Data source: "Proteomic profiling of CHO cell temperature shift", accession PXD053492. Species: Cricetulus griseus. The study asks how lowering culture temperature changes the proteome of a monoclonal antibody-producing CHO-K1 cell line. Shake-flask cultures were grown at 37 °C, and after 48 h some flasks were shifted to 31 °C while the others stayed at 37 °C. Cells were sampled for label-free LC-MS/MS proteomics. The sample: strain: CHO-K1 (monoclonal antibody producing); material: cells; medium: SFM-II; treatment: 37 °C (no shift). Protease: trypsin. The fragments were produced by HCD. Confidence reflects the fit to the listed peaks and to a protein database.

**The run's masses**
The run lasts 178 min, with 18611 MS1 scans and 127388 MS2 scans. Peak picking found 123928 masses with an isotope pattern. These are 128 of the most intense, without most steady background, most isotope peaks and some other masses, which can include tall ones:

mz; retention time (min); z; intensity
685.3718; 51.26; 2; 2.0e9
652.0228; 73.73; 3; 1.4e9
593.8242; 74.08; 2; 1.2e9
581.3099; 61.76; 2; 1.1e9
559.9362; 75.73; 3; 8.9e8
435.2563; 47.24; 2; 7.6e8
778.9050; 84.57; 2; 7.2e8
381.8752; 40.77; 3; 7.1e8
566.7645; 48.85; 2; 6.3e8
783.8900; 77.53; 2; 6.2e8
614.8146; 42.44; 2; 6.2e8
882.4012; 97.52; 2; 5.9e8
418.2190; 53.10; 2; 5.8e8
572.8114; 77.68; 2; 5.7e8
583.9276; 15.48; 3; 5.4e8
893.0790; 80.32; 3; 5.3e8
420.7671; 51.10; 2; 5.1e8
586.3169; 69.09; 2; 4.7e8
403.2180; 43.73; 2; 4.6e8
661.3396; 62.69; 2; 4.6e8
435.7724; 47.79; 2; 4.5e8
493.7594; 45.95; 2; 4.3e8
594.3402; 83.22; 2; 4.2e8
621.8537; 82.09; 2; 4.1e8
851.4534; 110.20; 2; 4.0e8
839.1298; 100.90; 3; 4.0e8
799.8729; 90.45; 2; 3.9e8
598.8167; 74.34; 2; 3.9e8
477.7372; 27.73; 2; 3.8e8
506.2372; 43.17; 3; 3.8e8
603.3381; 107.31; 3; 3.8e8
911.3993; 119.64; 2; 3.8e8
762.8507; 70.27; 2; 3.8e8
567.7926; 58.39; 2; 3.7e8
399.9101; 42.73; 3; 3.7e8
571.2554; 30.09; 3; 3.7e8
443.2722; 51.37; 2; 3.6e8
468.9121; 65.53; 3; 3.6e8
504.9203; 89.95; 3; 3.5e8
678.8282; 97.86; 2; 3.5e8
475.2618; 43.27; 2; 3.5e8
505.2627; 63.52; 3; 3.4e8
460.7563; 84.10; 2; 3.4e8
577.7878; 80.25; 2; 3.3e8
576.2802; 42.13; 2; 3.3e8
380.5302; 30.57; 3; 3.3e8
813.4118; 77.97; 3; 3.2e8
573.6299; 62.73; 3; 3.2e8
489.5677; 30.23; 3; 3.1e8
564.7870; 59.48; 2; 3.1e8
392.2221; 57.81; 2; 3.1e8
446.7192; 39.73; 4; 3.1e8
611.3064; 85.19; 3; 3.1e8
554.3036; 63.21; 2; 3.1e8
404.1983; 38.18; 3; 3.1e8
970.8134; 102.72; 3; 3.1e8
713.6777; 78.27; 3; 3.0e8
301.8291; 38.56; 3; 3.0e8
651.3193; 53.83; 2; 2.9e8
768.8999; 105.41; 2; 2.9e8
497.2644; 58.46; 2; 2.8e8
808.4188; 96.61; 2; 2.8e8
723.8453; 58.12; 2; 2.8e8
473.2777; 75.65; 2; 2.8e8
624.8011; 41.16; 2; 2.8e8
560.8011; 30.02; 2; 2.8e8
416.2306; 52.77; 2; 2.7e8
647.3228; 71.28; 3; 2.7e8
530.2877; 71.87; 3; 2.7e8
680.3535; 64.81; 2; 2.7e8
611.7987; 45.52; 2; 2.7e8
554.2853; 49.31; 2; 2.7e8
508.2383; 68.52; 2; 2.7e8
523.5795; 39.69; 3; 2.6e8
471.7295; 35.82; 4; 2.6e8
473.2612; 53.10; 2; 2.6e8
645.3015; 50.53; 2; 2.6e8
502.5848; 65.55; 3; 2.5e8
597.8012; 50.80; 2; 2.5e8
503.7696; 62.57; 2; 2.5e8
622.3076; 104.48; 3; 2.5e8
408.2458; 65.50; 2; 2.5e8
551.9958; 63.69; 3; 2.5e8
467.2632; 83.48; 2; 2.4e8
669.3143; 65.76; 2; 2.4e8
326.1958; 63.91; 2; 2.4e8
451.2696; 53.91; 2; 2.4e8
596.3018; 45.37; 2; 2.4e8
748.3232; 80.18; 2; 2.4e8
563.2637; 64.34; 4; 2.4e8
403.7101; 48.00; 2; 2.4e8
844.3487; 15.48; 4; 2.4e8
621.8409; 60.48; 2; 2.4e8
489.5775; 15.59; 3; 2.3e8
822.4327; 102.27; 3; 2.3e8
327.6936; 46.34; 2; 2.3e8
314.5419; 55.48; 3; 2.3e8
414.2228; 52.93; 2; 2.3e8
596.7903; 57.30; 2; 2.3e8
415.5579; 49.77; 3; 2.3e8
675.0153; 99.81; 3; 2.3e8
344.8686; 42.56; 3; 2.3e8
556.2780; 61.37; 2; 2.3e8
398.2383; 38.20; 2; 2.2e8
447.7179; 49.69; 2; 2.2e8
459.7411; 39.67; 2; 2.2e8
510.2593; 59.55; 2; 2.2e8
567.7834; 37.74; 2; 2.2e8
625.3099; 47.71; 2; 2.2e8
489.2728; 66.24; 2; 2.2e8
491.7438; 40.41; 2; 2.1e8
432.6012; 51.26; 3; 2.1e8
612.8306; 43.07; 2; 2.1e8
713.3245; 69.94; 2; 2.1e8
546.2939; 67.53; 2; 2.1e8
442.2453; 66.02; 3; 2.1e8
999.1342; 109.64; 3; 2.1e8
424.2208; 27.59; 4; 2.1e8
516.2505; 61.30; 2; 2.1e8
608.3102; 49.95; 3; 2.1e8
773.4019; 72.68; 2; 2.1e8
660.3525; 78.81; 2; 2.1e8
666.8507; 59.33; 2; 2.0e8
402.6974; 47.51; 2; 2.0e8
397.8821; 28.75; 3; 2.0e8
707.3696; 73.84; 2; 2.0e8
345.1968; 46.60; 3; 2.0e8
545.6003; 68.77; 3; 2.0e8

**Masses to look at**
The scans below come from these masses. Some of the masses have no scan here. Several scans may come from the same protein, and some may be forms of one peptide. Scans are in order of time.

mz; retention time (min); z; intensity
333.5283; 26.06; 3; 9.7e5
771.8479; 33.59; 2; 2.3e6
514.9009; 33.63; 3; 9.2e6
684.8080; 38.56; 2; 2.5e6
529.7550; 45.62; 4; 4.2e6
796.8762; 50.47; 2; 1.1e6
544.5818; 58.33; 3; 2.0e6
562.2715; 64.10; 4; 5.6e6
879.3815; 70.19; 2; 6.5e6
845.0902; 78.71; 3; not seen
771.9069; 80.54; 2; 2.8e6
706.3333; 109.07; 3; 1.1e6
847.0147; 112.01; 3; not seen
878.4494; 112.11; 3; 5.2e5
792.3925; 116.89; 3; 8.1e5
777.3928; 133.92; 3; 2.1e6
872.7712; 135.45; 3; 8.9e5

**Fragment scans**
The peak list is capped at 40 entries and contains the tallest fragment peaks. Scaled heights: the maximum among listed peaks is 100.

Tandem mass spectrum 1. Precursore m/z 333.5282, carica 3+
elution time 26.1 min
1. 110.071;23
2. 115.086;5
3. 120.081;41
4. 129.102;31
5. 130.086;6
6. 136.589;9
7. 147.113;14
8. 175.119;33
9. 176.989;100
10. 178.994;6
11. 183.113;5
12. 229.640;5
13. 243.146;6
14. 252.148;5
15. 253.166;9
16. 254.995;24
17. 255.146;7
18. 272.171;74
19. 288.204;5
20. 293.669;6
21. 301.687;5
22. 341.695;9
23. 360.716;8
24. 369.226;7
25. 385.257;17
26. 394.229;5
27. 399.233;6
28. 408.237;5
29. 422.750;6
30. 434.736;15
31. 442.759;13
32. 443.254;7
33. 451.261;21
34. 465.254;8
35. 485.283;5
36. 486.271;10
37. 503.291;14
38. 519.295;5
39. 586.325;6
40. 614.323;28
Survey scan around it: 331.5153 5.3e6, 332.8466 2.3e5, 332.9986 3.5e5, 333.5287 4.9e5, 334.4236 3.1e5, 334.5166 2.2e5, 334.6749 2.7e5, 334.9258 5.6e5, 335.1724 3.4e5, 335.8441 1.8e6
Candidates, best first:
1. LRESQLPR: 0.99
Peak labels:
ion	m/z
y2^2	136.589
y1	175.119
b2-NH3	253.166
y2-NH3	255.146
y2	272.171
y3	385.257
b3	399.233
y7-NH3^2	434.736
y7^2	443.254
b4	486.271
b5	614.323

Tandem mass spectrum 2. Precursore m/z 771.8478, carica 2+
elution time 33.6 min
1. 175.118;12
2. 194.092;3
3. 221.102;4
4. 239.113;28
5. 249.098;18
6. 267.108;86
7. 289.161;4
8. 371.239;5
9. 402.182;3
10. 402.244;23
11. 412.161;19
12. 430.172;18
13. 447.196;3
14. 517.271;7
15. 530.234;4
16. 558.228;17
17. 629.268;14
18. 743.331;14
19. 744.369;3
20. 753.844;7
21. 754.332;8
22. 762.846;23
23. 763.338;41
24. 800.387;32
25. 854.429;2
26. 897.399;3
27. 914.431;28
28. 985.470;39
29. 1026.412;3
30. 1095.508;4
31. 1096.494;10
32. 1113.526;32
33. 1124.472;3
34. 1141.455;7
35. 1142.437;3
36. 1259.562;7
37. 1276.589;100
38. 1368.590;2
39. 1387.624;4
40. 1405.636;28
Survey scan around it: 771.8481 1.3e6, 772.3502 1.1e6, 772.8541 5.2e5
Candidates, best first:
1. HEYQANGPEDLNR: 0.99
Peak labels:
ion	m/z
y1	175.118
a2	239.113
b2-H2O	249.098
b2	267.108
y2	289.161
a3	402.182
y3	402.244
b3-H2O	412.161
b3	430.172
y4	517.271
a4	530.234
b4	558.228
b5	629.268
precursor-H2O^2	762.846
precursor-NH3^2	763.338
y7	800.387
y8	914.431
y9	985.470
y10-H2O	1095.508
y10-NH3	1096.494
y10	1113.526
b10	1141.455
y11-NH3	1259.562
y11	1276.589
b12	1368.590
y12-H2O	1387.624
y12	1405.636

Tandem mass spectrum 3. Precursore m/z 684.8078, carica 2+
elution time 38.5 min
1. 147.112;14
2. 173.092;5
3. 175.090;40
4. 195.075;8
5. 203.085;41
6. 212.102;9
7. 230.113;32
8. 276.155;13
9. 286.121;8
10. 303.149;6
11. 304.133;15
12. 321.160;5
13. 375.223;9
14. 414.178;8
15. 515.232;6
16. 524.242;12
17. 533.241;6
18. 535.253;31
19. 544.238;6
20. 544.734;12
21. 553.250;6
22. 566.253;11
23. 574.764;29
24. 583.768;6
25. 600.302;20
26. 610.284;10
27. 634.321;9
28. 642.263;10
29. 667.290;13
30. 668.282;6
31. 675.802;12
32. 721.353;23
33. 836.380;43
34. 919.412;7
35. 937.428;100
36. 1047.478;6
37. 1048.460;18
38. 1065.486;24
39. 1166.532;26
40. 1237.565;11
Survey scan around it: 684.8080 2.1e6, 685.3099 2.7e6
Candidates, best first:
1. MATQTDSVC(+57.02)VEK: 0.99
Peak labels:
ion	m/z
y1	147.112
internal AT	173.092
a2	175.090
b2	203.085
internal TQ-H2O	212.102
internal TQ	230.113
y2	276.155
b3-H2O	286.121
b3	304.133
y3	375.223
b4-H2O	414.178
b5-H2O	515.232
y9-H2O^2	524.242
b5	533.241
y4	535.253
y10-H2O^2	574.764
y10^2	583.768
y11-H2O^2	610.284
y5	634.321
precursor-H2O^2	675.802
y6	721.353
y7	836.380
y8-H2O	919.412
y8	937.428
y9-H2O	1047.478
y9-NH3	1048.460
y9	1065.486
y10	1166.532
y11	1237.565

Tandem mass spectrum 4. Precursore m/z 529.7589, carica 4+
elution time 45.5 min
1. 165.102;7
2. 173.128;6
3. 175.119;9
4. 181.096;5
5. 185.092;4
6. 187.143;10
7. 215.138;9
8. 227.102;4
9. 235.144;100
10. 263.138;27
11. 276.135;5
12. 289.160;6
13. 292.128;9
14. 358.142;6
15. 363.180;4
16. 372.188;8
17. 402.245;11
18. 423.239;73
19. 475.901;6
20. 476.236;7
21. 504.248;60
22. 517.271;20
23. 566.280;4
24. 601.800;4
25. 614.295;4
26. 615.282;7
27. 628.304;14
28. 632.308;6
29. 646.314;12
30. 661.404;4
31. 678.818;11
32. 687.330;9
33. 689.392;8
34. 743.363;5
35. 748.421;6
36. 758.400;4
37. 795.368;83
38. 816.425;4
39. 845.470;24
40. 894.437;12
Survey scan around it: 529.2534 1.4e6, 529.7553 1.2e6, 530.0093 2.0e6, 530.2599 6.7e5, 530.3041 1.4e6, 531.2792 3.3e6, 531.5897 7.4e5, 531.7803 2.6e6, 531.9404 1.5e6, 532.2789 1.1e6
Relative to scan 2, the neutral mass is about 573.33 Da heavier. The peaks in common include that scan's y1, y2, y3 and y4.
Candidates, best first:
1. FQGIKHEYQANGPEDLNR: 0.99
Peak labels:
ion	m/z
y1	175.119
b2	276.135
y2	289.160
y6-H2O^2	363.180
y6^2	372.188
y3	402.245
y4	517.271
b9^2	566.280
b10^2	601.800
y16^3	614.295
y5-H2O	628.304
y5	646.314
b12-NH3^2	678.818
b12^2	687.330
y6	743.363
Likely co-fragmented peptide: YVYQPMEK, charge 2, m/z 529.25; its peaks: b2 263.138, y4 504.248, y5 632.308, y6 795.368, y7 894.437

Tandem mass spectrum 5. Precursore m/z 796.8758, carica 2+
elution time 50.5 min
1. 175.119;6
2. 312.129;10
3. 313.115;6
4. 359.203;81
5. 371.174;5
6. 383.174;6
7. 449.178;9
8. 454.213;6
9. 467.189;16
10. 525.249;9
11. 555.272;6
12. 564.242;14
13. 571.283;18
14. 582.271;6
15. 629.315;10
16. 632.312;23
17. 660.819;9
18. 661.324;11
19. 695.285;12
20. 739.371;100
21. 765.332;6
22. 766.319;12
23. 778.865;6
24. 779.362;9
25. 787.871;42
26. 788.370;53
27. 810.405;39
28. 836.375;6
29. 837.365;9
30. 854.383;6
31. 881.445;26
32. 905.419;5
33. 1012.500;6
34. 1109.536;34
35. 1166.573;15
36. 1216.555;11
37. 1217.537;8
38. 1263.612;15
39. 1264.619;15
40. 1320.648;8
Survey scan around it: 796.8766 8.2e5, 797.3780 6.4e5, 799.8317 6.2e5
Candidates, best first:
1. QGSGPGPMAAPAPDPSR: 0.99
Peak labels:
ion	m/z
y1	175.119
b4-H2O	312.129
b4-NH3	313.115
y3	359.203
internal PMAA	371.174
internal PGPM	383.174
internal PGPMA	454.213
b6-NH3	467.189
internal PGPMAA	525.249
y11^2	555.272
b7-NH3	564.242
y5	571.283
y13^2	632.312
y14^2	660.819
y14^2+i	661.324
b8-NH3	695.285
y7	739.371
b9-H2O	765.332
b9-NH3	766.319
precursor-H2O^2	787.871
precursor-NH3^2	788.370
y8	810.405
b10-H2O	836.375
b10-NH3	837.365
b10	854.383
y9	881.445
y10	1012.500
y11	1109.536
y12	1166.573
b14-H2O	1216.555
b14-NH3	1217.537
y13	1263.612
y13+i	1264.619
y14	1320.648

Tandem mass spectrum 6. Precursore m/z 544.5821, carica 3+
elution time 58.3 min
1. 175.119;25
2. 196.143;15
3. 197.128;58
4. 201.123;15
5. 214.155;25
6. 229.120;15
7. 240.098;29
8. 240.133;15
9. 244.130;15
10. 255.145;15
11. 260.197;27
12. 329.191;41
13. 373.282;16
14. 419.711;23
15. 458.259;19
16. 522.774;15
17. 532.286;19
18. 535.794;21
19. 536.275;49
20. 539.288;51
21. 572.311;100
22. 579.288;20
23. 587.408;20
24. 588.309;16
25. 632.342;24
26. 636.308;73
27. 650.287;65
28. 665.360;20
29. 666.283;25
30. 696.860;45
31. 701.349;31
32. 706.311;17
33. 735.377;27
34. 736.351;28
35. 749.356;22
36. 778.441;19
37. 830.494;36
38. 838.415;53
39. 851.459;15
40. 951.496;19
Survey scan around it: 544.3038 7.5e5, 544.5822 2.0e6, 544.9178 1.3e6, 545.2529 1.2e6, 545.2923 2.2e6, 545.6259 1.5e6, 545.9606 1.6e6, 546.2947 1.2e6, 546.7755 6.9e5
Candidates, best first:
1. IDKTDYMEGSYGPR: 0.75
Peak labels:
ion	m/z
y1	175.119
a2	201.123
b2	229.120
y2-NH3	255.145
y3	329.191
b4	458.259
y5	579.288
y6	636.308
b6	736.351

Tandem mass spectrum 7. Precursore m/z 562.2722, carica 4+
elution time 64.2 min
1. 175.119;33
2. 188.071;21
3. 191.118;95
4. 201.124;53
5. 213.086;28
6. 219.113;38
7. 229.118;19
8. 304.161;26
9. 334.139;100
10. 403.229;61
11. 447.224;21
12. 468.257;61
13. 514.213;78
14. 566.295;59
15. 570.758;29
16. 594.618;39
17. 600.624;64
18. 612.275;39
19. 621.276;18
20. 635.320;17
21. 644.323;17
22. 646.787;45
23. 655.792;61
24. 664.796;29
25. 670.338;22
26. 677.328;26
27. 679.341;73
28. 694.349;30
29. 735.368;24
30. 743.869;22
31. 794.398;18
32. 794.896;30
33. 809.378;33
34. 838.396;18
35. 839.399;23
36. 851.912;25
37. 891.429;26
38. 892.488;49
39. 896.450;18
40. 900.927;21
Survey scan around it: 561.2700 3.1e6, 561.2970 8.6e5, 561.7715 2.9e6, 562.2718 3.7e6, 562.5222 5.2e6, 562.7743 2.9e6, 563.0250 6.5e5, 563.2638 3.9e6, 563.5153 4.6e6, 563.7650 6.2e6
Candidates, best first:
1. AFDLPDTEAQEHPEVVPSHK: 0.90
Peak labels:
ion	m/z
a2	191.118
internal DL-CO	201.124
internal PD	213.086
b2	219.113
internal DL	229.118
b3	334.139
b4	447.224
y4	468.257
internal PDTEA	514.213
y16^3	600.624
y11-NH3^2	635.320
y12-H2O^2	670.338
y12^2	679.341
y13^2	743.869
y14^2	794.398
y14^2+i	794.896
y15^2	851.912
y16-H2O^2	891.429
y8	892.488
Likely co-fragmented peptide: FQSSHHSTDITSLDQYVER, charge 4, m/z 563.26; its peaks: y1 175.119, y2 304.161, y3 403.229, y4 566.295, y5 694.349, y6 809.378

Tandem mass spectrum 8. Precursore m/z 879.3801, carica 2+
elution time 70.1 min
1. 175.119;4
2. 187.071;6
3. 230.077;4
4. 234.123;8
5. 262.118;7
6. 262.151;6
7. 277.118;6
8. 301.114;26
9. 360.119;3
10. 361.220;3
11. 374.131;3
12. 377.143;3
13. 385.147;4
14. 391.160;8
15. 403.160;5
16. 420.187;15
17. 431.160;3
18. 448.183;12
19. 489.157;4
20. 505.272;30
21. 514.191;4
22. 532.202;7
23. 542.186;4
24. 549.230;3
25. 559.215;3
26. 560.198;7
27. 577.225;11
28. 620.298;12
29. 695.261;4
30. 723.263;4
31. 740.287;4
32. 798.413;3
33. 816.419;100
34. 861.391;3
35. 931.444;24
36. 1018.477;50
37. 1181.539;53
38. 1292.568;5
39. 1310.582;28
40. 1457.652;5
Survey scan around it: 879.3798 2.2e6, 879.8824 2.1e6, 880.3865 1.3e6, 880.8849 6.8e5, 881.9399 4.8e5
Candidates, best first:
1. ADNFEYSDPVDGSVSR: 0.99
Peak labels:
ion	m/z
y1	175.119
b2	187.071
internal DN	230.077
internal NF-CO	234.123
internal NF	262.118
y2	262.151
internal FE	277.118
b3	301.114
y3	361.220
internal DNF	377.143
internal NFE	391.160
a4	420.187
b4-NH3	431.160
b4	448.183
y5	505.272
a5	549.230
b5-H2O	559.215
b5-NH3	560.198
b5	577.225
y6	620.298
b6-NH3	723.263
b6	740.287
y8-H2O	798.413
y8	816.419
y9	931.444
y10	1018.477
y11	1181.539
y12-H2O	1292.568
y12	1310.582
y13	1457.652

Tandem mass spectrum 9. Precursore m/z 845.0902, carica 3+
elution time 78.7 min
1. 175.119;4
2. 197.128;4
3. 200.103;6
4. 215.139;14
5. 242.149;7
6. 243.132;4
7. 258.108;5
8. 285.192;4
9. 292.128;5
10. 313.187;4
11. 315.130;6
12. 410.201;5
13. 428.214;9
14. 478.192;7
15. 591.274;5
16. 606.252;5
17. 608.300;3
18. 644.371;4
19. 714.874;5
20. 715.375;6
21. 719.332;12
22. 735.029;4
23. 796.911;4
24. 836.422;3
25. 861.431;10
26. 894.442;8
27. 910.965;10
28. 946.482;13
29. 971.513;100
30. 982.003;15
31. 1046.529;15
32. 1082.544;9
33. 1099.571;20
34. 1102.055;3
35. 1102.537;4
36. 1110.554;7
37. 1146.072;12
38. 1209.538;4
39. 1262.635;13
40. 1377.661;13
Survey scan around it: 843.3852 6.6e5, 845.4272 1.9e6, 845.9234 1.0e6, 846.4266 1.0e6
Candidates, best first:
1. EIAQEAAVEVSQLRDPQHDLER: 0.90
Peak labels:
ion	m/z
y1	175.119
a2	215.139
internal AAV	242.149
b2	243.132
internal IAQ	313.187
y13^2	796.911
y14^2	861.431
y7	894.442
y15^2	910.965
y16^2	946.482
y17^2	982.003
y18^2	1046.529
y19^2	1110.554
y20^2	1146.072

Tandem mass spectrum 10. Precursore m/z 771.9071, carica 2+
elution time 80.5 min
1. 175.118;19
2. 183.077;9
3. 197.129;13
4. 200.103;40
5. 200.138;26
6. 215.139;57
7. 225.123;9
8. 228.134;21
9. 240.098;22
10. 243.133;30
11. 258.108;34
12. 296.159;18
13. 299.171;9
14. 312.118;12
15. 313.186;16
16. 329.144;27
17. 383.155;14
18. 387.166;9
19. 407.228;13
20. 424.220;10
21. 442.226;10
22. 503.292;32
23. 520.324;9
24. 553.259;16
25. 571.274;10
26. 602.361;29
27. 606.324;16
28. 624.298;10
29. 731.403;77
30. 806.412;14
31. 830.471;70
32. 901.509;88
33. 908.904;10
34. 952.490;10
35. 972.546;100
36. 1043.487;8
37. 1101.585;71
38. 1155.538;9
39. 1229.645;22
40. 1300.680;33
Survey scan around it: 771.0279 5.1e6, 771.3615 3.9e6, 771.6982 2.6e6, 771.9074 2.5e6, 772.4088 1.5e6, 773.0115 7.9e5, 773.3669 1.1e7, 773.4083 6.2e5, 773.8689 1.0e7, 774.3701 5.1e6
Candidates, best first:
1. EIAQEAAVEVSQLR: 0.99
Peak labels:
ion	m/z
y1	175.118
internal AQ	200.103
a2	215.139
b2-H2O	225.123
internal QE-H2O	240.098
b2	243.133
internal QE	258.108
b3-H2O	296.159
internal IAQ	313.186
internal AQE	329.144
y7-NH3^2	407.228
b4-H2O	424.220
b4	442.226
y4	503.292
b5-H2O	553.259
b5	571.274
y5	602.361
y11-H2O^2	606.324
b6-H2O	624.298
y6	731.403
y7	830.471
y8	901.509
y9	972.546
y10	1101.585
y11	1229.645
y12	1300.680

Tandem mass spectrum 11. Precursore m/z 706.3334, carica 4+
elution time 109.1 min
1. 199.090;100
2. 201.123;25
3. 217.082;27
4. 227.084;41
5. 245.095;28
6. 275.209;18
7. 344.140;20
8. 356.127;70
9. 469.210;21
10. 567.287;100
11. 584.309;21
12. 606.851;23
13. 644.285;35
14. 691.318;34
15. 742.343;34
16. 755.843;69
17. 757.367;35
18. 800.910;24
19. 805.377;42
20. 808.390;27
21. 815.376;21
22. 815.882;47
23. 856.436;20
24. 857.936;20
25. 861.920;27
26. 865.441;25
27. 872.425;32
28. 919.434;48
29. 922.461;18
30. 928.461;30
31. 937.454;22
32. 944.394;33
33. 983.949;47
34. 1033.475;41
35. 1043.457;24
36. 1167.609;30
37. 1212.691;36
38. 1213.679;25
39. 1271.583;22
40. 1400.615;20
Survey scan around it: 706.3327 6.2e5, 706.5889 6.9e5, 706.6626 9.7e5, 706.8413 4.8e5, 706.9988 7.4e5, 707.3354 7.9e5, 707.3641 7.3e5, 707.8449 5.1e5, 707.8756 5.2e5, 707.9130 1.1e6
Candidates, best first:
1. TDEQGLIVEDLVEEVGREEDPHEGK: 0.90
Peak labels:
ion	m/z
b2	217.082
y5	567.287
b6	644.285
y12^2	691.318
y13^2	755.843
b7	757.367
y14^2	805.377
b8	856.436
y15^2	861.920
y16^2	919.434
y17^2	983.949
y18^2	1033.475

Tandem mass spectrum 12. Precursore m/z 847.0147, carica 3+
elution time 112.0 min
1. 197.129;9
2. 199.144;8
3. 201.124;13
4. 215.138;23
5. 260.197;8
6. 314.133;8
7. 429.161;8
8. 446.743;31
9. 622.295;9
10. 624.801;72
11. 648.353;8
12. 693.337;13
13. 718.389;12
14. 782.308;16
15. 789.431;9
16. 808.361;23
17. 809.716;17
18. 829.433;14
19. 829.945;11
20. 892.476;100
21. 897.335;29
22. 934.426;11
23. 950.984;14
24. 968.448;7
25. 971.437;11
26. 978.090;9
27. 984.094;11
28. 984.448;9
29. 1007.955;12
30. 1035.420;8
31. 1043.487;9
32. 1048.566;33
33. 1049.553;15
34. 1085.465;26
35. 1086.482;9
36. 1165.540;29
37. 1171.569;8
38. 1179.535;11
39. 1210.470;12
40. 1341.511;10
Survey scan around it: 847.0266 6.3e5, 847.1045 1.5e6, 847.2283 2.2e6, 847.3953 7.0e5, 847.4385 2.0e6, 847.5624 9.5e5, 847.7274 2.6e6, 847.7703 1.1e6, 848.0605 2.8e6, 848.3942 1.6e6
Candidates, best first:
1. HDDDWIDPTDMLNYDAASGTMR: 0.90
Peak labels:
ion	m/z
internal DPT	314.133
internal DPTD	429.161
y6	622.295
y7	693.337
b6	782.308
y8	808.361
b7	897.335
y9	971.437
y10	1085.465
y19^2	1086.482
b10	1210.470
b11	1341.511

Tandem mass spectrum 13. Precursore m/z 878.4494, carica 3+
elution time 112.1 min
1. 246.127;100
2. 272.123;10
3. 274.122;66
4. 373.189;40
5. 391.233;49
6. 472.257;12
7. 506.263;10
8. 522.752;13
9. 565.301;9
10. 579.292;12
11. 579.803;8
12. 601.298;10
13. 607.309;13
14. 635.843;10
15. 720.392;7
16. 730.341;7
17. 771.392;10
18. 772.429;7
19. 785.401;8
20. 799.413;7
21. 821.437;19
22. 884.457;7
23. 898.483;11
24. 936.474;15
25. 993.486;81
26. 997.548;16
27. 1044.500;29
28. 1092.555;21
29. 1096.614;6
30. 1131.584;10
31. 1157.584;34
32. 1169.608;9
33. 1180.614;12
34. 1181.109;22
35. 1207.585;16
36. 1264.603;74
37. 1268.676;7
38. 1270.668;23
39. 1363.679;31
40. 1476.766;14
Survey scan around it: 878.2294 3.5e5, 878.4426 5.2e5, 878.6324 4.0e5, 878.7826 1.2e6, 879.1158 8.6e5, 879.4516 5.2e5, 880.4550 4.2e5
Candidates, best first:
1. C(+57.02)IVVEEGKEILVGDVGDTITDPFK: 0.99
Peak labels:
ion	m/z
a2	246.127
internal VGD	272.123
b2	274.122
b3	373.189
y3	391.233
b4	472.257
y4	506.263
b9^2	522.752
b10^2	579.292
b5	601.298
y5	607.309
b11^2	635.843
y6	720.392
b6	730.341
b14^2	771.392
y7	821.437
y8	936.474
y9	993.486
b9	1044.500
y10	1092.555
b10	1157.584
y22^2	1180.614
y22^2+i	1181.109
y11	1207.585
y12	1264.603
b11	1270.668
y13	1363.679
y14	1476.766

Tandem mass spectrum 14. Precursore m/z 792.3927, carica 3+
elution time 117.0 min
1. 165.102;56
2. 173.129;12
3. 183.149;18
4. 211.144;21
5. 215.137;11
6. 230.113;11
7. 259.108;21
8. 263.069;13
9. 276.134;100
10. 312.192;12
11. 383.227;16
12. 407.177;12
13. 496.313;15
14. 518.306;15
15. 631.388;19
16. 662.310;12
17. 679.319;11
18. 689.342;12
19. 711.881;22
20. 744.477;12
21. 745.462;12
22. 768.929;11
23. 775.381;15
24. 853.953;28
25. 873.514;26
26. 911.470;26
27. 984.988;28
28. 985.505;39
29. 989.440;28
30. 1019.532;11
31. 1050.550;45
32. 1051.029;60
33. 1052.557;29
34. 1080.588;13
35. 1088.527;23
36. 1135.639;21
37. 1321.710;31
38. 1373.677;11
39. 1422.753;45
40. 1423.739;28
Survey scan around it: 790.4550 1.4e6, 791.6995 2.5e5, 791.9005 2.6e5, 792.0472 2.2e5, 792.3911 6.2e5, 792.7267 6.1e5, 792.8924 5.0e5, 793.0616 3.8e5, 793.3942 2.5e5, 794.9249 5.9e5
Candidates, best first:
1. FQMFDGNITGEYVELLTNRK: 0.99
Peak labels:
ion	m/z
internal IT	215.137
b2-NH3	259.108
b2	276.134
b3	407.177
y4	518.306
y5	631.388
y12^2	711.881
y6	744.477
y15^2	853.953
y7	873.514
y16^2	911.470
y17^2	984.988
y9	1135.639
y11	1321.710
y12	1422.753

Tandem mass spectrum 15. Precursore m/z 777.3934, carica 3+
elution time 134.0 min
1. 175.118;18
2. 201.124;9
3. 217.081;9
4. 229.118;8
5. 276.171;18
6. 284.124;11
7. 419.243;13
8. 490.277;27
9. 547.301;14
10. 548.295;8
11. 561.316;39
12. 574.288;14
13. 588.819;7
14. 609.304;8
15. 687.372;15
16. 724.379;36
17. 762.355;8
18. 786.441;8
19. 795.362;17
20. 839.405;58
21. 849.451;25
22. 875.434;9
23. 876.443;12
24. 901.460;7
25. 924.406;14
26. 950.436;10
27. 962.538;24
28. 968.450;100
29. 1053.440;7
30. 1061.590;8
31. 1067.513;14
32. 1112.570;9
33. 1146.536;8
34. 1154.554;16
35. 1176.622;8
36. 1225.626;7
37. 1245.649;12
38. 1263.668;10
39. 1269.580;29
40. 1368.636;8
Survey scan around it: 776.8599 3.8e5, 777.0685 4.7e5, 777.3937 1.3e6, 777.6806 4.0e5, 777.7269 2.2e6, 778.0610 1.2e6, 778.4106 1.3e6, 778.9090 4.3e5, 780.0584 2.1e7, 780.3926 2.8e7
Candidates, best first:
1. FKPFTVEIVDSVEDYAAMLR: 0.99
Peak labels:
ion	m/z
y1	175.118
internal TV	201.124
internal VE	229.118
b2	276.171
y3	419.243
y4	490.277
y5	561.316
internal PFTVE	574.288
b10^2	588.819
internal PFTVEI	687.372
y6	724.379
y7	839.405
b7	849.451
b15-H2O^2	876.443
y8-H2O	950.436
b8	962.538
y8	968.450
b9	1061.590
y9	1067.513
y10	1154.554
b10	1176.622
b11-H2O	1245.649
b11	1263.668
y11	1269.580
y12	1368.636

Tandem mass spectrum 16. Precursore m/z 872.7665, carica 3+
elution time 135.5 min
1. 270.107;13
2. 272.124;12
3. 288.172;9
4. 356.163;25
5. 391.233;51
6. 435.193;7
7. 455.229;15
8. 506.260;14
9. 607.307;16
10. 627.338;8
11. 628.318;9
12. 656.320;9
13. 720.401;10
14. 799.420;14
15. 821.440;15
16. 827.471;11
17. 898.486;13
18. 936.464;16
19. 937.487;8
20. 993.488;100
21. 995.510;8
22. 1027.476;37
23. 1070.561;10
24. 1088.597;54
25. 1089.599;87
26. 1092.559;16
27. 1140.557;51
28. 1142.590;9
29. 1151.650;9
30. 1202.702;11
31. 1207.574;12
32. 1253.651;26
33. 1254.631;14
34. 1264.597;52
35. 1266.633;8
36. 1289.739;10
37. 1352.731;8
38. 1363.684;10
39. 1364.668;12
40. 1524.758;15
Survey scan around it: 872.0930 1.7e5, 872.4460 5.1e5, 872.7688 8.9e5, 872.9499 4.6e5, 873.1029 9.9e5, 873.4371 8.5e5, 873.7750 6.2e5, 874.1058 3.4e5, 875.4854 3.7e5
Candidates, best first:
1. C(+39.99)IVVEEGKEILVGDVGDTITDPFK: 0.40
Peak labels:
ion	m/z
internal VGD	272.124
b3	356.163
y3	391.233
b4	455.229
y4	506.260
y5	607.307
y6	720.401
y7	821.440
y8	936.464
y9	993.488
b9	1027.476
y10	1092.559
b10	1140.557
y11	1207.574
b11	1253.651
y12	1264.597
b12	1352.731
y13	1363.684
b14	1524.758

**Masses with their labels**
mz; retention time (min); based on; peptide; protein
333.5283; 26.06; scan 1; LRESQLPR; Polr2e
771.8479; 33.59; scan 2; HEYQANGPEDLNR; Dstn
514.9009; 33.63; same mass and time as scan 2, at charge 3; HEYQANGPEDLNR; Dstn
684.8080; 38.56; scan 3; MATQTDSVC(+57.02)VEK; Clcc1
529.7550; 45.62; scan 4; FQGIKHEYQANGPEDLNR; Dstn
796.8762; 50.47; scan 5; QGSGPGPMAAPAPDPSR; Trim47
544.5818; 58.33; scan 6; IDKTDYMEGSYGPR (uncertain); -
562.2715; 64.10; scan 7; AFDLPDTEAQEHPEVVPSHK; Clcc1
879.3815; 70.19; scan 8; ADNFEYSDPVDGSVSR; Pgm1
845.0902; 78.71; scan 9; EIAQEAAVEVSQLRDPQHDLER; Cytochrome b-c1 complex subunit Rieske, mitochondrial (A0A8C2LKR8)
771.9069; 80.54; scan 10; EIAQEAAVEVSQLR; Cytochrome b-c1 complex subunit Rieske, mitochondrial (A0A8C2LKR8)
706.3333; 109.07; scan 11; TDEQGLIVEDLVEEVGREEDPHEGK; Rasa1
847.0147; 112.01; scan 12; HDDDWIDPTDMLNYDAASGTMR; Clcc1
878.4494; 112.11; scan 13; C(+57.02)IVVEEGKEILVGDVGDTITDPFK; Dstn
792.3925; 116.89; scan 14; FQMFDGNITGEYVELLTNRK; Ahsa2p
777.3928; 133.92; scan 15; FKPFTVEIVDSVEDYAAMLR; Pgm1
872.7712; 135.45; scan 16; C(+39.99)IVVEEGKEILVGDVGDTITDPFK (only a guess); Dstn, if the peptide is right

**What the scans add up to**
- Scans 2, 4 and 13: 3 peptides of Destrin (Dstn, G3GVX2). These scans cover residues 46-69 and 128-145 of its 165 residues. Scan 16 may belong here too.
- Scans 3, 7 and 12: 3 peptides of Chloride channel CLIC-like protein 1 (Clcc1, A0A9J7FA35). These scans cover residues 51-72, 279-290 and 477-496 of its 575 residues.
- Scans 8 and 15: 2 peptides of Phosphoglucomutase-1 (Pgm1, A0A8C2N9R4). These scans cover residues 181-200 and 471-486 of its 562 residues.
- Scans 9 and 10: 2 peptides of Cytochrome b-c1 complex subunit Rieske, mitochondrial (LOC100759002, A0A8C2LKR8). These scans cover residues 183-204 of its 274 residues.